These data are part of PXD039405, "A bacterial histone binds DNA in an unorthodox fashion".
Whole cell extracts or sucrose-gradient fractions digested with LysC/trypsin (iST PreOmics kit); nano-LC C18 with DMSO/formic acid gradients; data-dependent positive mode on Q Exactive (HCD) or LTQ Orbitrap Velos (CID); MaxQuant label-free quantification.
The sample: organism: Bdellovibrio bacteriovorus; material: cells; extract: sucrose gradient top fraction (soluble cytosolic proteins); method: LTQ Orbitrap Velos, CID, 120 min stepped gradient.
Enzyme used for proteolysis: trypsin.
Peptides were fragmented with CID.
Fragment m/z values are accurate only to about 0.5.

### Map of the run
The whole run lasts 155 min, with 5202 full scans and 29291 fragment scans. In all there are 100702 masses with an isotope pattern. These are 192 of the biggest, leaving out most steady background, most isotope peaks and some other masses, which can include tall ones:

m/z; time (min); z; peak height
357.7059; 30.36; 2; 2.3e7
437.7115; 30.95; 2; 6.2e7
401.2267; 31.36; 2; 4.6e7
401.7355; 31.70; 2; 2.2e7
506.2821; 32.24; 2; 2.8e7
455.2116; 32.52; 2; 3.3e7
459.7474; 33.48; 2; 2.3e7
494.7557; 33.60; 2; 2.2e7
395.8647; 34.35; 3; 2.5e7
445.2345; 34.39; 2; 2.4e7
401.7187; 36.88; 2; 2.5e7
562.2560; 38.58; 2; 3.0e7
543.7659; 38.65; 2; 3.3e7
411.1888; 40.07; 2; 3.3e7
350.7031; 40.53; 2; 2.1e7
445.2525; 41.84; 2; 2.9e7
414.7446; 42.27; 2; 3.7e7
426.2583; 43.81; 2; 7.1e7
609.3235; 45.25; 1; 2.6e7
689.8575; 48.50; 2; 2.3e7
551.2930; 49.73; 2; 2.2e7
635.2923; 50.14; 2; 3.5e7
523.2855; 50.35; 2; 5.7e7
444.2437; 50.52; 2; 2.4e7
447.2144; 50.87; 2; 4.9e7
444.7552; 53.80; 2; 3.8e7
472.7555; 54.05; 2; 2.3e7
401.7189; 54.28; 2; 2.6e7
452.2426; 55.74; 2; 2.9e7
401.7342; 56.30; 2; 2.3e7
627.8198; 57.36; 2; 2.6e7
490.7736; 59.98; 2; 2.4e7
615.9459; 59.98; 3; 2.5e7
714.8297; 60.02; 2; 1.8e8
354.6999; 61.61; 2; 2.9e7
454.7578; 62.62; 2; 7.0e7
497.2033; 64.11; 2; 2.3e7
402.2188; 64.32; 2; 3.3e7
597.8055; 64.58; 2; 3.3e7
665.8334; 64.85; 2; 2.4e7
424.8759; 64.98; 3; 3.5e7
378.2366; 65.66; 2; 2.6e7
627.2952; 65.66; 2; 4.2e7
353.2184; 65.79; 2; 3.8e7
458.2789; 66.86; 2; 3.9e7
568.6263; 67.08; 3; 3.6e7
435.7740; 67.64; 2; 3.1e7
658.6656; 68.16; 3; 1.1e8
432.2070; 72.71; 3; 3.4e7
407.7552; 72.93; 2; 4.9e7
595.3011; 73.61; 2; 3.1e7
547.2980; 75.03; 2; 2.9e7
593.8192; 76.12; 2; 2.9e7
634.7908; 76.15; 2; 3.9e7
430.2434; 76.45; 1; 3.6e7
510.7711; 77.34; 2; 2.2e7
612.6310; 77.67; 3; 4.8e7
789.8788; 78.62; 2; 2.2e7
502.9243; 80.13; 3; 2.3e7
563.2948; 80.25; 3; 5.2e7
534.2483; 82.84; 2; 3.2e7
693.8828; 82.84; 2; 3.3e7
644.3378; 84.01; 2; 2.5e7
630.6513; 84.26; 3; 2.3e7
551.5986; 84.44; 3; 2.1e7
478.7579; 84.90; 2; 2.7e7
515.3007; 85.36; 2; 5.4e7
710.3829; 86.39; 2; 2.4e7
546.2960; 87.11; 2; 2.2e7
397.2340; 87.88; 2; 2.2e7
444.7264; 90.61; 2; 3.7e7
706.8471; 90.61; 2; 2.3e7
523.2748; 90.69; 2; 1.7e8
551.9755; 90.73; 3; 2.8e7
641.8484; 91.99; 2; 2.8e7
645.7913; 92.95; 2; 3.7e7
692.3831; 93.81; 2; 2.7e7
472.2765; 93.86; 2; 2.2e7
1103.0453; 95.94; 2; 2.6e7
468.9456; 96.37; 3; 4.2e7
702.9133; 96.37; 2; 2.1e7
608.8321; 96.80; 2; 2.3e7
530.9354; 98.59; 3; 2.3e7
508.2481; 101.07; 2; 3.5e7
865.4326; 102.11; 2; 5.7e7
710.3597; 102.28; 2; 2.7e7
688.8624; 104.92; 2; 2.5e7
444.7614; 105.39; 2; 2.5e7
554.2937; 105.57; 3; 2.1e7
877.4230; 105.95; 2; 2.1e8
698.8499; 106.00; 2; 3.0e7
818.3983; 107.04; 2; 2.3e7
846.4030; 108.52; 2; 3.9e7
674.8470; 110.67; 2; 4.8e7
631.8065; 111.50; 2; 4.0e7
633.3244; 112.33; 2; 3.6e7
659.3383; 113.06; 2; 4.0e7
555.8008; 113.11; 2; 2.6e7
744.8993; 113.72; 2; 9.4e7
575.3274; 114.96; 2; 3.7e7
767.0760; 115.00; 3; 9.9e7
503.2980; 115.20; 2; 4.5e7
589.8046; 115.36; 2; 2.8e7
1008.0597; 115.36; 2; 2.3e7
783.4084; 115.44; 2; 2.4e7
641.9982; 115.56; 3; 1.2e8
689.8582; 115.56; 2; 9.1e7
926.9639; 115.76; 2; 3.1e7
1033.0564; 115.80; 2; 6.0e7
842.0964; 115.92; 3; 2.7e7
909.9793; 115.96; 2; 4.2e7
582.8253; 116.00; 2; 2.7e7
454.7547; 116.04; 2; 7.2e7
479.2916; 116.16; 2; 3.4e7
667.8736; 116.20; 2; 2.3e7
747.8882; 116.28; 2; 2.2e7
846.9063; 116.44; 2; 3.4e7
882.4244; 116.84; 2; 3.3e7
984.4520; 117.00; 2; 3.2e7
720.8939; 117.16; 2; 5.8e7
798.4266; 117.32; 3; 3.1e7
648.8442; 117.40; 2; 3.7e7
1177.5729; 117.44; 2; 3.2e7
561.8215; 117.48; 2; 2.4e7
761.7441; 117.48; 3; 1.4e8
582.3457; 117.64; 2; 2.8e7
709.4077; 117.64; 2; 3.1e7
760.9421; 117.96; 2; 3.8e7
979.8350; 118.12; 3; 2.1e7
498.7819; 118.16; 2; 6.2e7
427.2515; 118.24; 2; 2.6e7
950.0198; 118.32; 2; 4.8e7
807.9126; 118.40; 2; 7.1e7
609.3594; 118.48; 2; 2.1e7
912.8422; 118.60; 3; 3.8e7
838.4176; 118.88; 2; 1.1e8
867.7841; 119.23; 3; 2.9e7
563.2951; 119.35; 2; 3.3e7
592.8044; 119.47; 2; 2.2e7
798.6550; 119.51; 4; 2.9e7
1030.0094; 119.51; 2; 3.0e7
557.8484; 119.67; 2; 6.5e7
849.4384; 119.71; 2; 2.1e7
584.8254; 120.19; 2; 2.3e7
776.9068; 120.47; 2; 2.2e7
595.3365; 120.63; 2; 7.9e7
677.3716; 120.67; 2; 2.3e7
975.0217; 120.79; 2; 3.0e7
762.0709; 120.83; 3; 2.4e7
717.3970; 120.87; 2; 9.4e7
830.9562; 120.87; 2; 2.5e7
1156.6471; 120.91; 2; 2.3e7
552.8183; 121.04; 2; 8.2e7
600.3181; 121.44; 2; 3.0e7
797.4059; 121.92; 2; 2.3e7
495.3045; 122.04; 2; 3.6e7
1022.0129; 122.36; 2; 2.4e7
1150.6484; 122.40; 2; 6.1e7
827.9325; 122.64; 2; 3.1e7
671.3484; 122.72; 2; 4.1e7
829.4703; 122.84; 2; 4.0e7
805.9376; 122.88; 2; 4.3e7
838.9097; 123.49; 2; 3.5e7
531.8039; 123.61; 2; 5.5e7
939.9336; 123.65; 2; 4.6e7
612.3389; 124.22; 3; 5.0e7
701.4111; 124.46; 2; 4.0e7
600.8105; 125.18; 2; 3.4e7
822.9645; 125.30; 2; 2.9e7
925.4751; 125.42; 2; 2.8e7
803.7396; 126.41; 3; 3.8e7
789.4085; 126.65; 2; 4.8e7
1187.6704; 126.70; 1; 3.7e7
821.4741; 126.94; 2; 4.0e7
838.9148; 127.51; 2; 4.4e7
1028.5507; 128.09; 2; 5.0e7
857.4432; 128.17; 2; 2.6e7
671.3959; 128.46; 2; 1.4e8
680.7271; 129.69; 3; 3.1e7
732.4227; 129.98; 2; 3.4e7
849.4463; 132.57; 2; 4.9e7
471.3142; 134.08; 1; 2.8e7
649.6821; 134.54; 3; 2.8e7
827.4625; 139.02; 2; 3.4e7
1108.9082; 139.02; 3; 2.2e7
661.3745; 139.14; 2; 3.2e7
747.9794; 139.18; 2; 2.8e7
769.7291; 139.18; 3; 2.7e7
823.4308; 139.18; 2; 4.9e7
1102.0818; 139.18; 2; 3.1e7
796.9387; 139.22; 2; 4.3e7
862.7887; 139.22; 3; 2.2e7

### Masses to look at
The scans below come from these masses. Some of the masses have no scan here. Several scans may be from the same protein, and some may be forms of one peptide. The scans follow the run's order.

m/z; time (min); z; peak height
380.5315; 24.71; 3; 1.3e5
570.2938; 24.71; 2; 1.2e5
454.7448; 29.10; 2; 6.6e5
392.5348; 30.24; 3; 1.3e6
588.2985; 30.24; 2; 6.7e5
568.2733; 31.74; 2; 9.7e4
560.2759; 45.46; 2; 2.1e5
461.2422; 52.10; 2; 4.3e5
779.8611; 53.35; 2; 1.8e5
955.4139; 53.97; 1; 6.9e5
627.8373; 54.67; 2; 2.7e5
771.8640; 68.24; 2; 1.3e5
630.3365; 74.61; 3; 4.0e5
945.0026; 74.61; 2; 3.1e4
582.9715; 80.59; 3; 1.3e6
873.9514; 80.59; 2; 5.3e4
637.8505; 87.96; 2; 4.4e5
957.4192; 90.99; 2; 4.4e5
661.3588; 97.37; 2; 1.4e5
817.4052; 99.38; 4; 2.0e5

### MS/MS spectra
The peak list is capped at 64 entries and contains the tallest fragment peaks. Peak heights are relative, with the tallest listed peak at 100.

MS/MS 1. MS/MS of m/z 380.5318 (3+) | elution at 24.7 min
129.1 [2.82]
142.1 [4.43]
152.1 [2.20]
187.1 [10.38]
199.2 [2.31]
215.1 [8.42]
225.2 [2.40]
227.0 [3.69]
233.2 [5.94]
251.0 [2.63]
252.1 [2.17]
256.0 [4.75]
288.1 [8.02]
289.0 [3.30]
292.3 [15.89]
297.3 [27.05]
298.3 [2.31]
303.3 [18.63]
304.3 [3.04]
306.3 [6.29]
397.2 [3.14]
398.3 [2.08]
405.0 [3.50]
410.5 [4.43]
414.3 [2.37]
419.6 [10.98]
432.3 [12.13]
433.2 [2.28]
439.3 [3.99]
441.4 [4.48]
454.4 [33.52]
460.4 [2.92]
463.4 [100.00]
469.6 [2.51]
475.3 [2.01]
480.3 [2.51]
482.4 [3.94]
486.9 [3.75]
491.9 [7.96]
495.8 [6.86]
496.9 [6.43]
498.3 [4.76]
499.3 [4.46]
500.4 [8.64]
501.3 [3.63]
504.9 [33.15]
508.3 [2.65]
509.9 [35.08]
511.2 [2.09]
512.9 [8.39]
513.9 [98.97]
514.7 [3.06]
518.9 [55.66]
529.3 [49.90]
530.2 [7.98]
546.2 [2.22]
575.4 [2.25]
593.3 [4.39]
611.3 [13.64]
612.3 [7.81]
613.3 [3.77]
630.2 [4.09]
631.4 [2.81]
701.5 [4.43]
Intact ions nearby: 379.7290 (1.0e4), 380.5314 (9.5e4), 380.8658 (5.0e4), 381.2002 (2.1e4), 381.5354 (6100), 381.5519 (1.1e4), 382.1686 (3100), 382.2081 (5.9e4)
What each peak is: {"303.3": "y2", "432.3": "y3", "529.3": "y4", "630.2": "y5", "463.4": "y8^2", "513.9": "y9^2", "215.1": "b2", "439.3": "b4", "611.3": "b6", "511.2": "y4-18", "504.9": "y9-18^2", "297.3": "b6-18^2", "187.1": "a2", "419.6": "y7^2 or b8^2", "433.2": "y3 iso1", "530.2": "y4 iso1"}
Proposed peptide: LTSHATPEQR
Est. probability: 99%
From: Coenzyme A biosynthesis bifunctional protein CoaBC (dfp, Q6MHI1)

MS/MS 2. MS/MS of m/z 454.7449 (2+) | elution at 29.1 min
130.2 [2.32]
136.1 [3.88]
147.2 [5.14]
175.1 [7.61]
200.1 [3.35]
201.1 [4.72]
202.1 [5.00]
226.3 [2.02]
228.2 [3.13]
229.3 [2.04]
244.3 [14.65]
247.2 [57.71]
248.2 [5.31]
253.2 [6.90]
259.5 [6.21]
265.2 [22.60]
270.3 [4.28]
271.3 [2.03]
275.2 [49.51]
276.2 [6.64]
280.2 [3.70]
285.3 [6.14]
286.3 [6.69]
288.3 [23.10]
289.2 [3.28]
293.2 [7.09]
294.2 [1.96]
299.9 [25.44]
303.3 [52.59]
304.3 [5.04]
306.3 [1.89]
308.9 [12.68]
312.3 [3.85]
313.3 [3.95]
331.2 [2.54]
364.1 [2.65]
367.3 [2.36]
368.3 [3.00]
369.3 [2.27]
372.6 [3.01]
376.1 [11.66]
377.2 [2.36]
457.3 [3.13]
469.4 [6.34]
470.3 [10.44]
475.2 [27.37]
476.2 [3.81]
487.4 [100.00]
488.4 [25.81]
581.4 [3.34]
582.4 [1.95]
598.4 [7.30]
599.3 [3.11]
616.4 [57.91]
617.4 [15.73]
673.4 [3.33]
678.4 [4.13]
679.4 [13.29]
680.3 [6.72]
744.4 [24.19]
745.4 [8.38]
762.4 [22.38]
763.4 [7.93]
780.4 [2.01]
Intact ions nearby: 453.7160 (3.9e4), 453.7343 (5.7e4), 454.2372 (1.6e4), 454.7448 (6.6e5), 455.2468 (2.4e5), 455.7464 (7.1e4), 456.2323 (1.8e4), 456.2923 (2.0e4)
What each peak is: {"147.2": "y1", "303.3": "y2", "487.4": "y4", "244.3": "y4^2", "616.4": "y5", "308.9": "y5^2", "293.2": "b2", "762.4": "b6", "130.2": "y1-17", "285.3": "y2-18", "286.3": "y2-17", "469.4": "y4-18", "470.3": "y4-17", "598.4": "y5-18", "299.9": "y5-18^2", "275.2": "b2-18", "475.2": "b4-18", "744.4": "b6-18", "265.2": "a2", "136.1": "immonium Y", "476.2": "b4-18 iso1", "488.4": "y4 iso1", "617.4": "y5 iso1", "763.4": "b6 iso1"}
Proposed peptide: EYEAIRK
Est. probability: 90%
From: Uncharacterized protein (Bd0641, Q6MQ44)

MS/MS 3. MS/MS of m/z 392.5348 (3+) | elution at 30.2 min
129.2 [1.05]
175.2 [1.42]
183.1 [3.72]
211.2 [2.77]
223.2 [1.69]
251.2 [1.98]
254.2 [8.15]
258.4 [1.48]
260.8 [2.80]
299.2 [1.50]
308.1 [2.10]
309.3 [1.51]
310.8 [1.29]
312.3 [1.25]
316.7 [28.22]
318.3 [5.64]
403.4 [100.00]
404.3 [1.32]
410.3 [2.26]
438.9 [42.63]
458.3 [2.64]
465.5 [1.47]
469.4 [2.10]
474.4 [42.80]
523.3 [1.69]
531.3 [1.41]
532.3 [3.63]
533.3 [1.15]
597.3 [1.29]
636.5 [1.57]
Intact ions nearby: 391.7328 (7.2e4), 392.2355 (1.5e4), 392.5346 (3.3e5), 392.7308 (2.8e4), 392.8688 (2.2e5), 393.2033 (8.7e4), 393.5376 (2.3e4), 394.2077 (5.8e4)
What each peak is: {"260.8": "y4^2", "318.3": "y5^2", "403.4": "y7^2", "438.9": "y8^2", "474.4": "y9^2", "316.7": "y9^3", "211.2": "b2-18", "410.3": "b5-18"}
Proposed peptide: EVAAGLDHAHR
Est. probability: 99%
From: Pkn protein (pkn, Q6MIK7)

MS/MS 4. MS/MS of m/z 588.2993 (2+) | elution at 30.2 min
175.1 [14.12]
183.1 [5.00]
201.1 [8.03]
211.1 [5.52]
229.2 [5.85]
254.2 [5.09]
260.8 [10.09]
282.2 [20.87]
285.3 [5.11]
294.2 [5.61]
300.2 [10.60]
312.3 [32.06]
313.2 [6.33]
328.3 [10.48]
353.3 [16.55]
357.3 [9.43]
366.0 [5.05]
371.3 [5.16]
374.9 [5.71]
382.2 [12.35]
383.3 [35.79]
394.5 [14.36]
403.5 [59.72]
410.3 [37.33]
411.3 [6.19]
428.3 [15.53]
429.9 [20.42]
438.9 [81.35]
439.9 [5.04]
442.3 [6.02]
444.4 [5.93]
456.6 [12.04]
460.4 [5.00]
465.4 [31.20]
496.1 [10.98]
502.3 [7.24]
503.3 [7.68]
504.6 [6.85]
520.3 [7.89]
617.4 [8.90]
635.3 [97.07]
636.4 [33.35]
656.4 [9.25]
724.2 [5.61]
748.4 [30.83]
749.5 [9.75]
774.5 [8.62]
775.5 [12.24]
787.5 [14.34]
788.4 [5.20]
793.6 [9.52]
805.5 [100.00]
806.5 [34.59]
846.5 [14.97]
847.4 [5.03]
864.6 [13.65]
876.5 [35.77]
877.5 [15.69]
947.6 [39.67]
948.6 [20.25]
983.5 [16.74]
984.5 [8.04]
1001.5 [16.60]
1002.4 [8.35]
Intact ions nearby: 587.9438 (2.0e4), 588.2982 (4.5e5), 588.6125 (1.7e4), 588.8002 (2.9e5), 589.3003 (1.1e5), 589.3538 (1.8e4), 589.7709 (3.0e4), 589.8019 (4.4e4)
What each peak is: {"175.1": "y1", "312.3": "y2", "383.3": "y3", "520.3": "y4", "635.3": "y5", "748.4": "y6", "374.9": "y6^2", "805.5": "y7", "403.5": "y7^2", "876.5": "y8", "438.9": "y8^2", "947.6": "y9", "229.2": "b2", "300.2": "b3", "371.3": "b4", "428.3": "b5", "656.4": "b7", "793.6": "b8", "864.6": "b9", "1001.5": "b10", "294.2": "y2-18", "502.3": "y4-18", "503.3": "y4-17", "617.4": "y5-18", "429.9": "y8-18^2", "211.1": "b2-18", "282.2": "b3-18", "353.3": "b4-18", "410.3": "b5-18", "775.5": "b8-18", "846.5": "b9-18", "983.5": "b10-18", "201.1": "a2", "636.4": "y5 iso1", "749.5": "y6 iso1", "806.5": "y7 iso1", "847.4": "b9-18 iso1", "877.5": "y8 iso1", "948.6": "y9 iso1", "984.5": "b10-18 iso1", "1002.4": "b10 iso1"}
Proposed peptide: EVAAGLDHAHR
Est. probability: 99%
From: Pkn protein (pkn, Q6MIK7)

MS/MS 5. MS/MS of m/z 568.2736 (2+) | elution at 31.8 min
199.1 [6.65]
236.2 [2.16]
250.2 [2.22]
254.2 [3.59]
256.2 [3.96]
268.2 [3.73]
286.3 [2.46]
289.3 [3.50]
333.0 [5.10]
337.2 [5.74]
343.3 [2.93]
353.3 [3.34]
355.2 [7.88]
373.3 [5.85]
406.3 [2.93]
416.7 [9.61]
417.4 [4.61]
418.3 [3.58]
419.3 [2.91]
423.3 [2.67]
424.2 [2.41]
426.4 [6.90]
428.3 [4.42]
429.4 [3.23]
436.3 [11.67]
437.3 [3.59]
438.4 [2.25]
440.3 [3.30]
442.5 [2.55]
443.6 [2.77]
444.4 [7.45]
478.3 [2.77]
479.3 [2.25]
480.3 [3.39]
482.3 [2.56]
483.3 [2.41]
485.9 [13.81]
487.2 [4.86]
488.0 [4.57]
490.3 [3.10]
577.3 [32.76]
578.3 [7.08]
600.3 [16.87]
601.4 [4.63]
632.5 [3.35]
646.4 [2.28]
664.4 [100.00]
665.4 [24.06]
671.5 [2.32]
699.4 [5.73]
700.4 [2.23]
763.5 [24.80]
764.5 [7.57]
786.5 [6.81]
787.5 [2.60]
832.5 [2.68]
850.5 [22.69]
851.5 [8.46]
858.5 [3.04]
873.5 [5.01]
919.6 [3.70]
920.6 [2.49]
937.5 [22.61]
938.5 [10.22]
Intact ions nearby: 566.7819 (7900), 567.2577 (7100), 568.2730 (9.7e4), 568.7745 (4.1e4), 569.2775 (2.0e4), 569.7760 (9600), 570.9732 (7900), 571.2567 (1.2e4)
What each peak is: {"480.3": "y4", "577.3": "y5", "664.4": "y6", "763.5": "y7", "850.5": "y8", "937.5": "y9", "199.1": "b2", "286.3": "b3", "646.4": "y6-18", "416.7": "y8-18^2", "919.6": "y9-18", "268.2": "b3-18", "355.2": "b4-18", "578.3": "y5 iso1", "665.4": "y6 iso1", "764.5": "y7 iso1", "851.5": "y8 iso1", "920.6": "y9-18 iso1", "938.5": "y9 iso1"}
Proposed peptide: TPSSVSPM[Oxidation]GTR
Est. probability: 99%
From: Pkn protein (pkn, Q6MIK7)

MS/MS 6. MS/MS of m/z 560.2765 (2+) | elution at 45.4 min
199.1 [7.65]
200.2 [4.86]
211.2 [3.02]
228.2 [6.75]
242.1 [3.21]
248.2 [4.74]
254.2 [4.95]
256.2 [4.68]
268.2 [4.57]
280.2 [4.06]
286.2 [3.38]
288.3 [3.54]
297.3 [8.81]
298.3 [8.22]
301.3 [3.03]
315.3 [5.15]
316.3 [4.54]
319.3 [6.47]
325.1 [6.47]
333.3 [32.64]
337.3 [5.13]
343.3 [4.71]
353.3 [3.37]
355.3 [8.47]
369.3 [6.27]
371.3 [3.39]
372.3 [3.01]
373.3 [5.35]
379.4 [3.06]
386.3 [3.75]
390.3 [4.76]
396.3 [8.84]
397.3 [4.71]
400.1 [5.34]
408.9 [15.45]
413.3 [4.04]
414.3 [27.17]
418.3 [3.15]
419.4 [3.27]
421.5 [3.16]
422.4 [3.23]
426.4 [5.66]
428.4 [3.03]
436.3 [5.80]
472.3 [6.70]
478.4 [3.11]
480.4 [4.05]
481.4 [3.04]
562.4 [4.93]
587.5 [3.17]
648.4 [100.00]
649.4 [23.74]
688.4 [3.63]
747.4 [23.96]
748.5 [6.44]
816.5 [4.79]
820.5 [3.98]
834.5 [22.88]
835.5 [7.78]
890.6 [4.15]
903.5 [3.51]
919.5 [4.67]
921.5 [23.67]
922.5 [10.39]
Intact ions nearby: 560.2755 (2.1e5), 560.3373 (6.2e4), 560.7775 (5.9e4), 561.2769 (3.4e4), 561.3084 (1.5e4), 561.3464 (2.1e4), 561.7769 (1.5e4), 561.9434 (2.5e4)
Compared with scan 5, the neutral mass is about 15.99 Da lighter. The peaks in common include scan 5's b2 and b3. Shifted by that mass: scan 5's y6 to 648.4, y7 to 747.4, y8 to 834.5, y9 to 921.5.
What each peak is: {"333.3": "y3", "648.4": "y6", "747.4": "y7", "834.5": "y8", "921.5": "y9", "199.1": "b2", "286.2": "b3", "373.3": "b4", "472.3": "b5", "315.3": "y3-18", "408.9": "y8-18^2", "903.5": "y9-18", "268.2": "b3-18", "355.3": "b4-18", "649.4": "y6 iso1", "748.5": "y7 iso1", "835.5": "y8 iso1", "922.5": "y9 iso1"}
Proposed peptide: TPSSVSPMGTR
Est. probability: 98%
From: Pkn protein (pkn, Q6MIK7)

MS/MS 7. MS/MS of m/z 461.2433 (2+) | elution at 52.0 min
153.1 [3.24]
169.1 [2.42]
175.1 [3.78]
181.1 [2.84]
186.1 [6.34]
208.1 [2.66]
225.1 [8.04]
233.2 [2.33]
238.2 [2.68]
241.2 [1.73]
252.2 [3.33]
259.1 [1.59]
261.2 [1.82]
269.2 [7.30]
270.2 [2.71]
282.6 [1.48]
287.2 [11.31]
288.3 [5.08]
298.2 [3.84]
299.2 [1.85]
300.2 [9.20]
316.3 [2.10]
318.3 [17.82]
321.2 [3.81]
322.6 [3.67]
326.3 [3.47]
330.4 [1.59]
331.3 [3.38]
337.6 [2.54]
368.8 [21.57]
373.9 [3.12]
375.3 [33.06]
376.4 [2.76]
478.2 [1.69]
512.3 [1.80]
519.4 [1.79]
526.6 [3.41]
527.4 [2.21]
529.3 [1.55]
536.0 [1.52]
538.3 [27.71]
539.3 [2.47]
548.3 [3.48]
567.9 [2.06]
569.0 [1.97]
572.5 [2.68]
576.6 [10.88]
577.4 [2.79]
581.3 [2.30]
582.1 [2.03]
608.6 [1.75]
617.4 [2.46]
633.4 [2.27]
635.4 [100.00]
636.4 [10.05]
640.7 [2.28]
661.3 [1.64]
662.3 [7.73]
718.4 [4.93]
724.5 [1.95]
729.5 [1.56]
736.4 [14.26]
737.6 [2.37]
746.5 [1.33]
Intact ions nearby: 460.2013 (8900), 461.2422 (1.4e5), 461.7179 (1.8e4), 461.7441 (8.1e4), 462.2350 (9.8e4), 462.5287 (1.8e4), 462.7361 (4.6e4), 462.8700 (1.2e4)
What each peak is: {"175.1": "y1", "288.3": "y2", "375.3": "y3", "538.3": "y4", "635.4": "y5", "318.3": "y5^2", "736.4": "y6", "368.8": "y6^2", "186.1": "b2", "287.2": "b3", "718.4": "y6-18", "169.1": "b2-17", "269.2": "b3-18", "376.4": "y3 iso1", "539.3": "y4 iso1", "636.4": "y5 iso1", "737.6": "y6 iso1"}
Proposed peptide: ANTPYSLR
Est. probability: 99%
From: Pkn protein (pkn, Q6MIK7)

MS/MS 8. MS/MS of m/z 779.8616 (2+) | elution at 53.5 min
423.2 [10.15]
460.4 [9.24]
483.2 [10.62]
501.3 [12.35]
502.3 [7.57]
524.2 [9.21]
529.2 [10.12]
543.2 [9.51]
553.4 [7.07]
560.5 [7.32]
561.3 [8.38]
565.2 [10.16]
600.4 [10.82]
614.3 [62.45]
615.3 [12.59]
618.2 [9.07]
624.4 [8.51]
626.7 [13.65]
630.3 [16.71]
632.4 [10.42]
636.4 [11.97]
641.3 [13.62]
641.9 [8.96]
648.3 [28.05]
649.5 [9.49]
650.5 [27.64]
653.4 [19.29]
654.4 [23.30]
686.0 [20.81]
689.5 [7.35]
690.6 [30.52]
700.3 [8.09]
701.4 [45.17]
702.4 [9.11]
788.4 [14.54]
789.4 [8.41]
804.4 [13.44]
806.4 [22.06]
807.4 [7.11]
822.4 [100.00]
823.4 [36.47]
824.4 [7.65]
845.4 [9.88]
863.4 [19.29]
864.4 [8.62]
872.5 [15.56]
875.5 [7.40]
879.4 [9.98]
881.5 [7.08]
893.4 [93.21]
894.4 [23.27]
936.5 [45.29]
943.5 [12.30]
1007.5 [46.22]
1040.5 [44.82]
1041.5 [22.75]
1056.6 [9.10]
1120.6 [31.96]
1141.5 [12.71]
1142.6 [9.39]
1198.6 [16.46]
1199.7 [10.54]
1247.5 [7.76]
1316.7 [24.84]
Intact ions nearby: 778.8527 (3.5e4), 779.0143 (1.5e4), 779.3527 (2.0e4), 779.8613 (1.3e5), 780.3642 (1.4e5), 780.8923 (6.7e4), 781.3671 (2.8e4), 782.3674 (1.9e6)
What each peak is: {"423.2": "y3", "524.2": "y4", "822.4": "y8", "893.4": "y9", "1040.5": "y10", "1141.5": "y11", "1198.6": "y12", "650.5": "y13^2", "686.0": "y14^2", "881.5": "b10", "804.4": "y8-18", "875.5": "y9-18", "501.3": "b6-18", "648.3": "b7-18", "806.4": "b9-18", "863.4": "b10-18", "649.5": "b7-18 iso1", "807.4": "b9-18 iso1", "823.4": "y8 iso1", "864.4": "b10-18 iso1", "894.4": "y9 iso1", "1041.5": "y10 iso1", "1142.6": "y11 iso1", "1199.7": "y12 iso1"}
Proposed peptide: TSATGTFASGPGTM[Oxidation]TR
Est. probability: 99%
From: Pkn protein (pkn, Q6MIK7)

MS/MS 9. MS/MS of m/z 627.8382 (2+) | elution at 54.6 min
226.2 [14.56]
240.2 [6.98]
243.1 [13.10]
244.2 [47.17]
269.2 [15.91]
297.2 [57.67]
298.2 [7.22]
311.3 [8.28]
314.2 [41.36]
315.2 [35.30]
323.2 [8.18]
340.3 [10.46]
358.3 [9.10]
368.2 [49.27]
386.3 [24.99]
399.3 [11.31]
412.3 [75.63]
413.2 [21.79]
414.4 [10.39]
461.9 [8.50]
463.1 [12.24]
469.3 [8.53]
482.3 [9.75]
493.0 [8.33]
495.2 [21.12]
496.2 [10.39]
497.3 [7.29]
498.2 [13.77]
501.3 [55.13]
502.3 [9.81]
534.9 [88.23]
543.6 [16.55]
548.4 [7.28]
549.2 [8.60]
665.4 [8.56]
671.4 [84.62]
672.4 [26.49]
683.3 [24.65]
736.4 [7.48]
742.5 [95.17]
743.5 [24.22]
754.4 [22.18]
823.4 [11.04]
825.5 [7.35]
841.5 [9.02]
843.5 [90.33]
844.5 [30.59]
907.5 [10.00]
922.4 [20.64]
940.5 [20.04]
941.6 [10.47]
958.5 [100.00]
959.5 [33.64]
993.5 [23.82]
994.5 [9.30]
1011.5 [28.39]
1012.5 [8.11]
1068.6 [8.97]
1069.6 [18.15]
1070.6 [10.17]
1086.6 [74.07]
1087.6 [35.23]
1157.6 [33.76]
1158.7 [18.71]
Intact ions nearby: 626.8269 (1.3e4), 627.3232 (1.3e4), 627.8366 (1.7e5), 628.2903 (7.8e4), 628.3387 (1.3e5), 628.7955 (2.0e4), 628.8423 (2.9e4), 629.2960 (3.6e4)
What each peak is: {"244.2": "y2", "315.2": "y3", "501.3": "y5", "671.4": "y7", "742.5": "y8", "843.5": "y9", "958.5": "y10", "1086.6": "y11", "1157.6": "y12", "297.2": "b3", "412.3": "b4", "683.3": "b7", "754.4": "b8", "841.5": "b9", "940.5": "b10", "1011.5": "b11", "226.2": "y2-18", "825.5": "y9-18", "1068.6": "y11-18", "1069.6": "y11-17", "495.2": "b5-18", "665.4": "b7-18", "736.4": "b8-18", "823.4": "b9-18", "993.5": "b11-18", "269.2": "a3", "413.2": "b4 iso1", "502.3": "y5 iso1", "672.4": "y7 iso1", "743.5": "y8 iso1", "844.5": "y9 iso1", "941.6": "b10 iso1", "959.5": "y10 iso1", "1012.5": "b11 iso1", "1070.6": "y11-17 iso1", "1087.6": "y11 iso1", "1158.7": "y12 iso1"}
Proposed peptide: PAQDTAVASVAPK
Est. probability: 99%
From: Coenzyme A biosynthesis bifunctional protein CoaBC (dfp, Q6MHI1)

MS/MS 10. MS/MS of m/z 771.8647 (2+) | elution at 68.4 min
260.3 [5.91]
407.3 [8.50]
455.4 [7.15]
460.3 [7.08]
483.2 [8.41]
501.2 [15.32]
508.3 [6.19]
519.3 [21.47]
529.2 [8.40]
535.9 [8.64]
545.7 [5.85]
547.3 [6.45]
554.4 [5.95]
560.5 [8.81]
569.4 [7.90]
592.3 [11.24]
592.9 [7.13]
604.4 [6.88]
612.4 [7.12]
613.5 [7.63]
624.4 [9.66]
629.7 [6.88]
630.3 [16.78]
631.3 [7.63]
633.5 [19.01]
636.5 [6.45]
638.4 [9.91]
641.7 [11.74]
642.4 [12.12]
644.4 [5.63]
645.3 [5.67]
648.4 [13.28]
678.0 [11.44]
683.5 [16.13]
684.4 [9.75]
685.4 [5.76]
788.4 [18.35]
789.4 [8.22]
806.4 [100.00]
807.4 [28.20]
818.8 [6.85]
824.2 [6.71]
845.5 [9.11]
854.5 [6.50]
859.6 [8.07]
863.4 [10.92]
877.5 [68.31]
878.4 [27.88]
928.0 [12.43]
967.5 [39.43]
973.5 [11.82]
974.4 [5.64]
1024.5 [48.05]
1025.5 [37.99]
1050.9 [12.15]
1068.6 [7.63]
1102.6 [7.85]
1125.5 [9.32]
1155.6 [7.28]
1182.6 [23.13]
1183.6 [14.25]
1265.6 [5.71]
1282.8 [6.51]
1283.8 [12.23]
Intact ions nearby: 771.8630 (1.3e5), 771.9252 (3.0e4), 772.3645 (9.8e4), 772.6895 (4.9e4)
Against scan 8, this peptide measures about 15.99 Da lighter. Shifted by that mass: scan 8's y3 to 407.3, y4 to 508.3, y8 to 806.4, y9 to 877.5, y10 to 1024.5.
What each peak is: {"407.3": "y3", "508.3": "y4", "806.4": "y8", "877.5": "y9", "1024.5": "y10", "1125.5": "y11", "1182.6": "y12", "1283.8": "y13", "642.4": "y13^2", "678.0": "y14^2", "260.3": "b3", "519.3": "b6", "547.3": "y5-18", "644.4": "y6-18", "645.3": "y6-17", "788.4": "y8-18", "554.4": "y11-18^2", "1265.6": "y13-18", "633.5": "y13-18^2", "501.2": "b6-18", "648.4": "b7-18", "863.4": "b10-18", "638.4": "a7", "807.4": "y8 iso1", "878.4": "y9 iso1", "1025.5": "y10 iso1", "1183.6": "y12 iso1"}
Proposed peptide: TSATGTFASGPGTMTR
Est. probability: 99%
From: Pkn protein (pkn, Q6MIK7)

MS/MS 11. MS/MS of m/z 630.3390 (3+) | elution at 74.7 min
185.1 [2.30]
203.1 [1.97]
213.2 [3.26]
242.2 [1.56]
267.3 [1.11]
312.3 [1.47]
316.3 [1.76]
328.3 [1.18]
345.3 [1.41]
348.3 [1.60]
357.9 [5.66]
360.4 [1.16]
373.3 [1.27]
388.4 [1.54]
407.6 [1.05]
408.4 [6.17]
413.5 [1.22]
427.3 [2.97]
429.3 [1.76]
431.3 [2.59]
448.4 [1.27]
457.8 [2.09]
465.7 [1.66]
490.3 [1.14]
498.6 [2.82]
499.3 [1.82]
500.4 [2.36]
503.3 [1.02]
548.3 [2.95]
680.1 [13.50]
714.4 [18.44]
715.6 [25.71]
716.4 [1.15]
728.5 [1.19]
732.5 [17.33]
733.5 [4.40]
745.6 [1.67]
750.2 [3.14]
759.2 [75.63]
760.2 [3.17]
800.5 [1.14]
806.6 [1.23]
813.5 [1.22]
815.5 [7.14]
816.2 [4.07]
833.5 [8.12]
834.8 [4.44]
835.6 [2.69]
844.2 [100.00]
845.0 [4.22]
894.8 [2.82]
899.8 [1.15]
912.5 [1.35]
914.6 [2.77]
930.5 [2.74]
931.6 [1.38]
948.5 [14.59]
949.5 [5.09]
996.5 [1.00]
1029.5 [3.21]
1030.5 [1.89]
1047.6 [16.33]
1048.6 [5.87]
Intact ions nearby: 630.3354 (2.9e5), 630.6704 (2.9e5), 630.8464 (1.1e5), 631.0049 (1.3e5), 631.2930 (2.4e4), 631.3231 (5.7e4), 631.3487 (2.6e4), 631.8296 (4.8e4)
What each peak is: {"431.3": "y3", "714.4": "y6", "357.9": "y6^2", "914.6": "y8", "457.8": "y8^2", "680.1": "y12^2", "715.6": "y13^2", "759.2": "y14^2", "815.5": "y15^2", "844.2": "y16^2", "185.1": "b2-18"}
Proposed peptide: TTGLSAETTITVPADQRK
Est. probability: 99%
From: Pkn protein (pkn, Q6MIK7)

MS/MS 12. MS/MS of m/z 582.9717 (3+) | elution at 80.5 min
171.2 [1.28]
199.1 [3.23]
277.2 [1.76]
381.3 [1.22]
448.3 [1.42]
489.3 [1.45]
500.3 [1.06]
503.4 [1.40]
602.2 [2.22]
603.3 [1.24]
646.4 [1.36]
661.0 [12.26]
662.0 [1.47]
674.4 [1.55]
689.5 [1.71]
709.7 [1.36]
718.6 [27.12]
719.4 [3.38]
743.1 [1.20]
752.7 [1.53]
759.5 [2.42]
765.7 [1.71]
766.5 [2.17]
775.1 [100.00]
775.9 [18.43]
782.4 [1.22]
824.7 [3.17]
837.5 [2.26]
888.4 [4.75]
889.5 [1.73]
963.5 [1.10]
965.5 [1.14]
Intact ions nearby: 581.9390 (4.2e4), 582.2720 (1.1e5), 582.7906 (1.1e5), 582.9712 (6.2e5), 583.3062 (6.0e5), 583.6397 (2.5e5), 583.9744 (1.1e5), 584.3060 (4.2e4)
What each peak is: {"661.0": "y12^2", "718.6": "y13^2", "775.1": "y14^2", "824.7": "y15^2", "199.1": "b2"}
Proposed peptide: VVIDGNDTGEFTPVRK
Est. probability: 90%
From: Pkn protein (pkn, Q6MIK7)

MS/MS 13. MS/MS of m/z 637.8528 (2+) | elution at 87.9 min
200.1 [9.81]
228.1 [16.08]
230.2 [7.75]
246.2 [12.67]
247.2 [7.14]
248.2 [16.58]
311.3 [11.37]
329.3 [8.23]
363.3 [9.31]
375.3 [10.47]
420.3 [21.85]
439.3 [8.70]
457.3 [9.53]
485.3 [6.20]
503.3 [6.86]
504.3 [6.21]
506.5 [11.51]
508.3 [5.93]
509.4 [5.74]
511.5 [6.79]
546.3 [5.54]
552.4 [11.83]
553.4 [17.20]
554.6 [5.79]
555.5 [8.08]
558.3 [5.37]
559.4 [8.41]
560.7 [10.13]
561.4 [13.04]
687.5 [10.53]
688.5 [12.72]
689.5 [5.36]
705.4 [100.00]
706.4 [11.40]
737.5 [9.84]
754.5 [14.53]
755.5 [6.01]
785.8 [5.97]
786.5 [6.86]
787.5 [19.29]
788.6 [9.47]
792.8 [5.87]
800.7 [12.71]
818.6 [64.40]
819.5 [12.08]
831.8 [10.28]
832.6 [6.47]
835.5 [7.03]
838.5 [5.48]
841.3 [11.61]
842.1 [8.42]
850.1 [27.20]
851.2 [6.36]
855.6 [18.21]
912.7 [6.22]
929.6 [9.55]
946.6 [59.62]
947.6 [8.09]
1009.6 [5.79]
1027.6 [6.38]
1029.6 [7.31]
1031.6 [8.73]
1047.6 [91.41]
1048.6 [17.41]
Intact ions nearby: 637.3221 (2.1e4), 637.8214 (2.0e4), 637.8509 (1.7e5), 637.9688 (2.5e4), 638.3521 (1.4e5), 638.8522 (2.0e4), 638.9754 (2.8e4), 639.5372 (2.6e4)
What each peak is: {"248.2": "y2", "363.3": "y3", "420.3": "y4", "705.4": "y7", "818.6": "y8", "946.6": "y9", "1047.6": "y10", "228.1": "b2", "329.3": "b3", "457.3": "b4", "754.5": "b7", "855.6": "b8", "912.7": "b9", "1027.6": "b10", "230.2": "y2-18", "503.3": "y5-18", "929.6": "y9-17", "1029.6": "y10-18", "311.3": "b3-18", "439.3": "b4-18", "552.4": "b5-18", "553.4": "b5-17", "737.5": "b7-17", "838.5": "b8-17", "1009.6": "b10-18", "200.1": "a2", "706.4": "y7 iso1", "755.5": "b7 iso1", "819.5": "y8 iso1", "947.6": "y9 iso1", "1048.6": "y10 iso1"}
Proposed peptide: NLTQIALTGDTK
Est. probability: 99%
From: Putative flp pilus assembly protein CpaB (CpaB, Q6MRH1)

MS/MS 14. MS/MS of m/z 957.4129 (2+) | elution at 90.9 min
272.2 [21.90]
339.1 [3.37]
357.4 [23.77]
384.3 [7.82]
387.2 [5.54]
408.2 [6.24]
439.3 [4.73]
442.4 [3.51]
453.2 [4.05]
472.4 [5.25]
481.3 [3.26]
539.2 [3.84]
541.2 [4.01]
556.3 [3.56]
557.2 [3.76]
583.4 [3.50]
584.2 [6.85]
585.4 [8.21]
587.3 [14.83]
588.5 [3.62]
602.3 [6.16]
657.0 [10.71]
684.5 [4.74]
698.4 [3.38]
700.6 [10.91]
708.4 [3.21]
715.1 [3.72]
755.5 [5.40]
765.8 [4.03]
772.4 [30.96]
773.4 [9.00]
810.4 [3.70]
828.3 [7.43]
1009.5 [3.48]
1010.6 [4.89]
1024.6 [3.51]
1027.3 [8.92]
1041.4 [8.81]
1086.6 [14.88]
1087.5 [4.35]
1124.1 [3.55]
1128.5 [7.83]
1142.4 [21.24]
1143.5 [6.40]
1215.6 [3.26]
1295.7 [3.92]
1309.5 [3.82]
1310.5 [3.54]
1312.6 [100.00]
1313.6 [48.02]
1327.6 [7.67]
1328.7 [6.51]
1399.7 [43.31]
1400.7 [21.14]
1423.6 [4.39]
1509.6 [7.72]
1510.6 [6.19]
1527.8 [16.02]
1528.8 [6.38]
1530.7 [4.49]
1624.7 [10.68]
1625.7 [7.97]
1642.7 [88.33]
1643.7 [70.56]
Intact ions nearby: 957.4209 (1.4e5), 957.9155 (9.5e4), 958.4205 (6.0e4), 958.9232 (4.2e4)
What each peak is: {"272.2": "y2", "387.2": "y3", "587.3": "y5", "772.4": "y7", "1086.6": "y10", "1215.6": "y11", "1312.6": "y12", "657.0": "y12^2", "1399.7": "y13", "700.6": "y13^2", "1530.7": "y14", "384.3": "b3", "602.3": "b5", "828.3": "b7", "1027.3": "b9", "1142.4": "b10", "1327.6": "b12", "1527.8": "b14", "1642.7": "b15", "698.4": "y6-17", "1295.7": "y12-17", "584.2": "b5-18", "810.4": "b7-18", "1009.5": "b9-18", "1309.5": "b12-18", "1509.6": "b14-18", "1624.7": "b15-18", "588.5": "y5 iso1", "773.4": "y7 iso1", "1087.5": "y10 iso1", "1143.5": "b10 iso1", "1313.6": "y12 iso1", "1328.7": "b12 iso1", "1400.7": "y13 iso1", "1528.8": "b14 iso1", "1643.7": "b15 iso1"}
Proposed peptide: YGYMSPEQADGQSIDPR
Est. probability: 90%
From: Pkn protein (pkn, Q6MIK7)

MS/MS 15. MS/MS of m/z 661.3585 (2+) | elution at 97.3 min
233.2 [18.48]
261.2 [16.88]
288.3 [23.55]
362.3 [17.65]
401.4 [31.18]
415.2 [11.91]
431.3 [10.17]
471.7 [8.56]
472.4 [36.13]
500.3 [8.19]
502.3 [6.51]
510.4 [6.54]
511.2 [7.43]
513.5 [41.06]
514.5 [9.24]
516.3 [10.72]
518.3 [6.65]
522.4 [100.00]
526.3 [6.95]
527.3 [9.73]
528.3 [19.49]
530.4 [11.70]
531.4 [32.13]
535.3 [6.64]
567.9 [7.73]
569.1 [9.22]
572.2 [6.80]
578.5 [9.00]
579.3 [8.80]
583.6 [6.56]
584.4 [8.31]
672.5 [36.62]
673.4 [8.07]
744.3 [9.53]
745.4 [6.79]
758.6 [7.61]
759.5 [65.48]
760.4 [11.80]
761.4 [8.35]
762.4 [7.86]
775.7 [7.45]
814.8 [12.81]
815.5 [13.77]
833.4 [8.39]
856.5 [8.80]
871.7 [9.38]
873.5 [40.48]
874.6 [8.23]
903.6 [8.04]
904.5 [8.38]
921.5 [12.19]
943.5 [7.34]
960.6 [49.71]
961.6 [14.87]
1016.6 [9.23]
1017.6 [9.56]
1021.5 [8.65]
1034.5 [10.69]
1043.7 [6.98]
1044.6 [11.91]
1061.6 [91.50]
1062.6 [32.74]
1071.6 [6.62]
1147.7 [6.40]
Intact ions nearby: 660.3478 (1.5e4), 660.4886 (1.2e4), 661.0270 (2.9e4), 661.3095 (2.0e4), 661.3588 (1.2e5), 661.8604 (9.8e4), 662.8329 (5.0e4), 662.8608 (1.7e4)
What each peak is: {"288.3": "y2", "401.4": "y3", "472.4": "y4", "672.5": "y6", "759.5": "y7", "873.5": "y8", "960.6": "y9", "1061.6": "y10", "531.4": "y10^2", "261.2": "b2", "362.3": "b3", "921.5": "b9", "1034.5": "b10", "1147.7": "b11", "526.3": "y5-17", "856.5": "y8-17", "943.5": "y9-17", "1043.7": "y10-18", "431.3": "b4-18", "833.4": "b8-17", "904.5": "b9-17", "1016.6": "b10-18", "1017.6": "b10-17", "233.2": "a2", "535.3": "a5", "673.4": "y6 iso1", "760.4": "y7 iso1", "874.6": "y8 iso1", "961.6": "y9 iso1", "1062.6": "y10 iso1"}
Proposed peptide: LFTSNSEAAILR
Est. probability: 99%
From: Pkn protein (pkn, Q6MIK7)

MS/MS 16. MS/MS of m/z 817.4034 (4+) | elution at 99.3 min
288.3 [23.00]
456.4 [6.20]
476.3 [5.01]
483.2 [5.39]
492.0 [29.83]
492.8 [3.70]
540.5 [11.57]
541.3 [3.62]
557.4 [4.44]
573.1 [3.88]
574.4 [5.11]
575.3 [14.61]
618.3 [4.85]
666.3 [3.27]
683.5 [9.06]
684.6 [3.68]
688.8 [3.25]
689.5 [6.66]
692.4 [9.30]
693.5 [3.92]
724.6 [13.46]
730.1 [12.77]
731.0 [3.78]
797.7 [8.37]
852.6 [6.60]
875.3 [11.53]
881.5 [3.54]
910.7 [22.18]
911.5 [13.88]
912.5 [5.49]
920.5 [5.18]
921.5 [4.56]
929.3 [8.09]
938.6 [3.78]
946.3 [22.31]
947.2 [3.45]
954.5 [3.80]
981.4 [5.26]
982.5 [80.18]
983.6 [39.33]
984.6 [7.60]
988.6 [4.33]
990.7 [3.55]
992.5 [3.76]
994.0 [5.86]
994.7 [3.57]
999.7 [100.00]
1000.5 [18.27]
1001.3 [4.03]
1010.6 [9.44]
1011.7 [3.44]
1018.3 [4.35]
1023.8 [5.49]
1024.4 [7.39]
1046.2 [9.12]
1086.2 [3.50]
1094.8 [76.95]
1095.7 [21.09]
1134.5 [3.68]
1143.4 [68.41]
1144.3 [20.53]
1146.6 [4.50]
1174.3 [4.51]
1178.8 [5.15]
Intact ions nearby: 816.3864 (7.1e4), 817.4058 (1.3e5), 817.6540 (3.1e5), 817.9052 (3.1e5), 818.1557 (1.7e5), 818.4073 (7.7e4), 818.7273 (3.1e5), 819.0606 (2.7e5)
What each peak is: {"288.3": "y2", "692.4": "y6", "920.5": "y8", "875.3": "y15^2", "910.7": "y16^2", "946.3": "y17^2", "1010.6": "y18^2", "1046.2": "y19^2", "1094.8": "y20^2", "730.1": "y20^3", "1143.4": "y21^2", "1178.8": "y22^2", "483.2": "b4", "982.5": "b9", "492.0": "b9^2", "540.5": "b10^2", "724.6": "b14^2", "1174.3": "b22^2", "693.5": "y6 iso1", "983.6": "b9 iso1"}
Proposed peptide: TPQRPPAYAPPAEAAEGEERLDLDTSTDIR
Est. probability: 99%
From: Pkn protein (pkn, Q6MIK7)

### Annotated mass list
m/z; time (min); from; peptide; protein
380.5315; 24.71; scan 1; LTSHATPEQR; dfp
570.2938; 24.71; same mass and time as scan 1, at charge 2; LTSHATPEQR; dfp
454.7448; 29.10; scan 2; EYEAIRK; Uncharacterized protein (Q6MQ44)
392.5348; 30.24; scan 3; EVAAGLDHAHR; pkn
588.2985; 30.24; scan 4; EVAAGLDHAHR; pkn
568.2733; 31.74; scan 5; TPSSVSPM[Oxidation]GTR; pkn
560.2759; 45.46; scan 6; TPSSVSPMGTR; pkn
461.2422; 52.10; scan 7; ANTPYSLR; pkn
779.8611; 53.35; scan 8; TSATGTFASGPGTM[Oxidation]TR; pkn
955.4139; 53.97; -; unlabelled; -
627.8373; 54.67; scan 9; PAQDTAVASVAPK; dfp
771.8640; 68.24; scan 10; TSATGTFASGPGTMTR; pkn
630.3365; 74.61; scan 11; TTGLSAETTITVPADQRK; pkn
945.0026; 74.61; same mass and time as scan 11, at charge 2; TTGLSAETTITVPADQRK; pkn
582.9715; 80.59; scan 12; VVIDGNDTGEFTPVRK; pkn
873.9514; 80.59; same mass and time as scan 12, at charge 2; VVIDGNDTGEFTPVRK; pkn
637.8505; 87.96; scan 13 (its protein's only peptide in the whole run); NLTQIALTGDTK; CpaB (rests on one peptide)
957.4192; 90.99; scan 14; YGYMSPEQADGQSIDPR; pkn
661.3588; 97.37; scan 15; LFTSNSEAAILR; pkn
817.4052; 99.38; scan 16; TPQRPPAYAPPAEAAEGEERLDLDTSTDIR; pkn

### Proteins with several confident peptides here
- Scans 1 and 9: 2 peptides of Coenzyme A biosynthesis bifunctional protein CoaBC (dfp, Q6MHI1). These scans cover residues 173-185 and 342-351 of its 415 residues.
- Scans 3, 4, 5, 6, 7, 8, 10, 11, 12, 14, 15 and 16: 9 peptides of Pkn protein (pkn, Q6MIK7). These scans cover residues 124-134, 190-206, 225-236, 343-372, 402-428, 523-538, 542-549 and 629-646 of its 653 residues.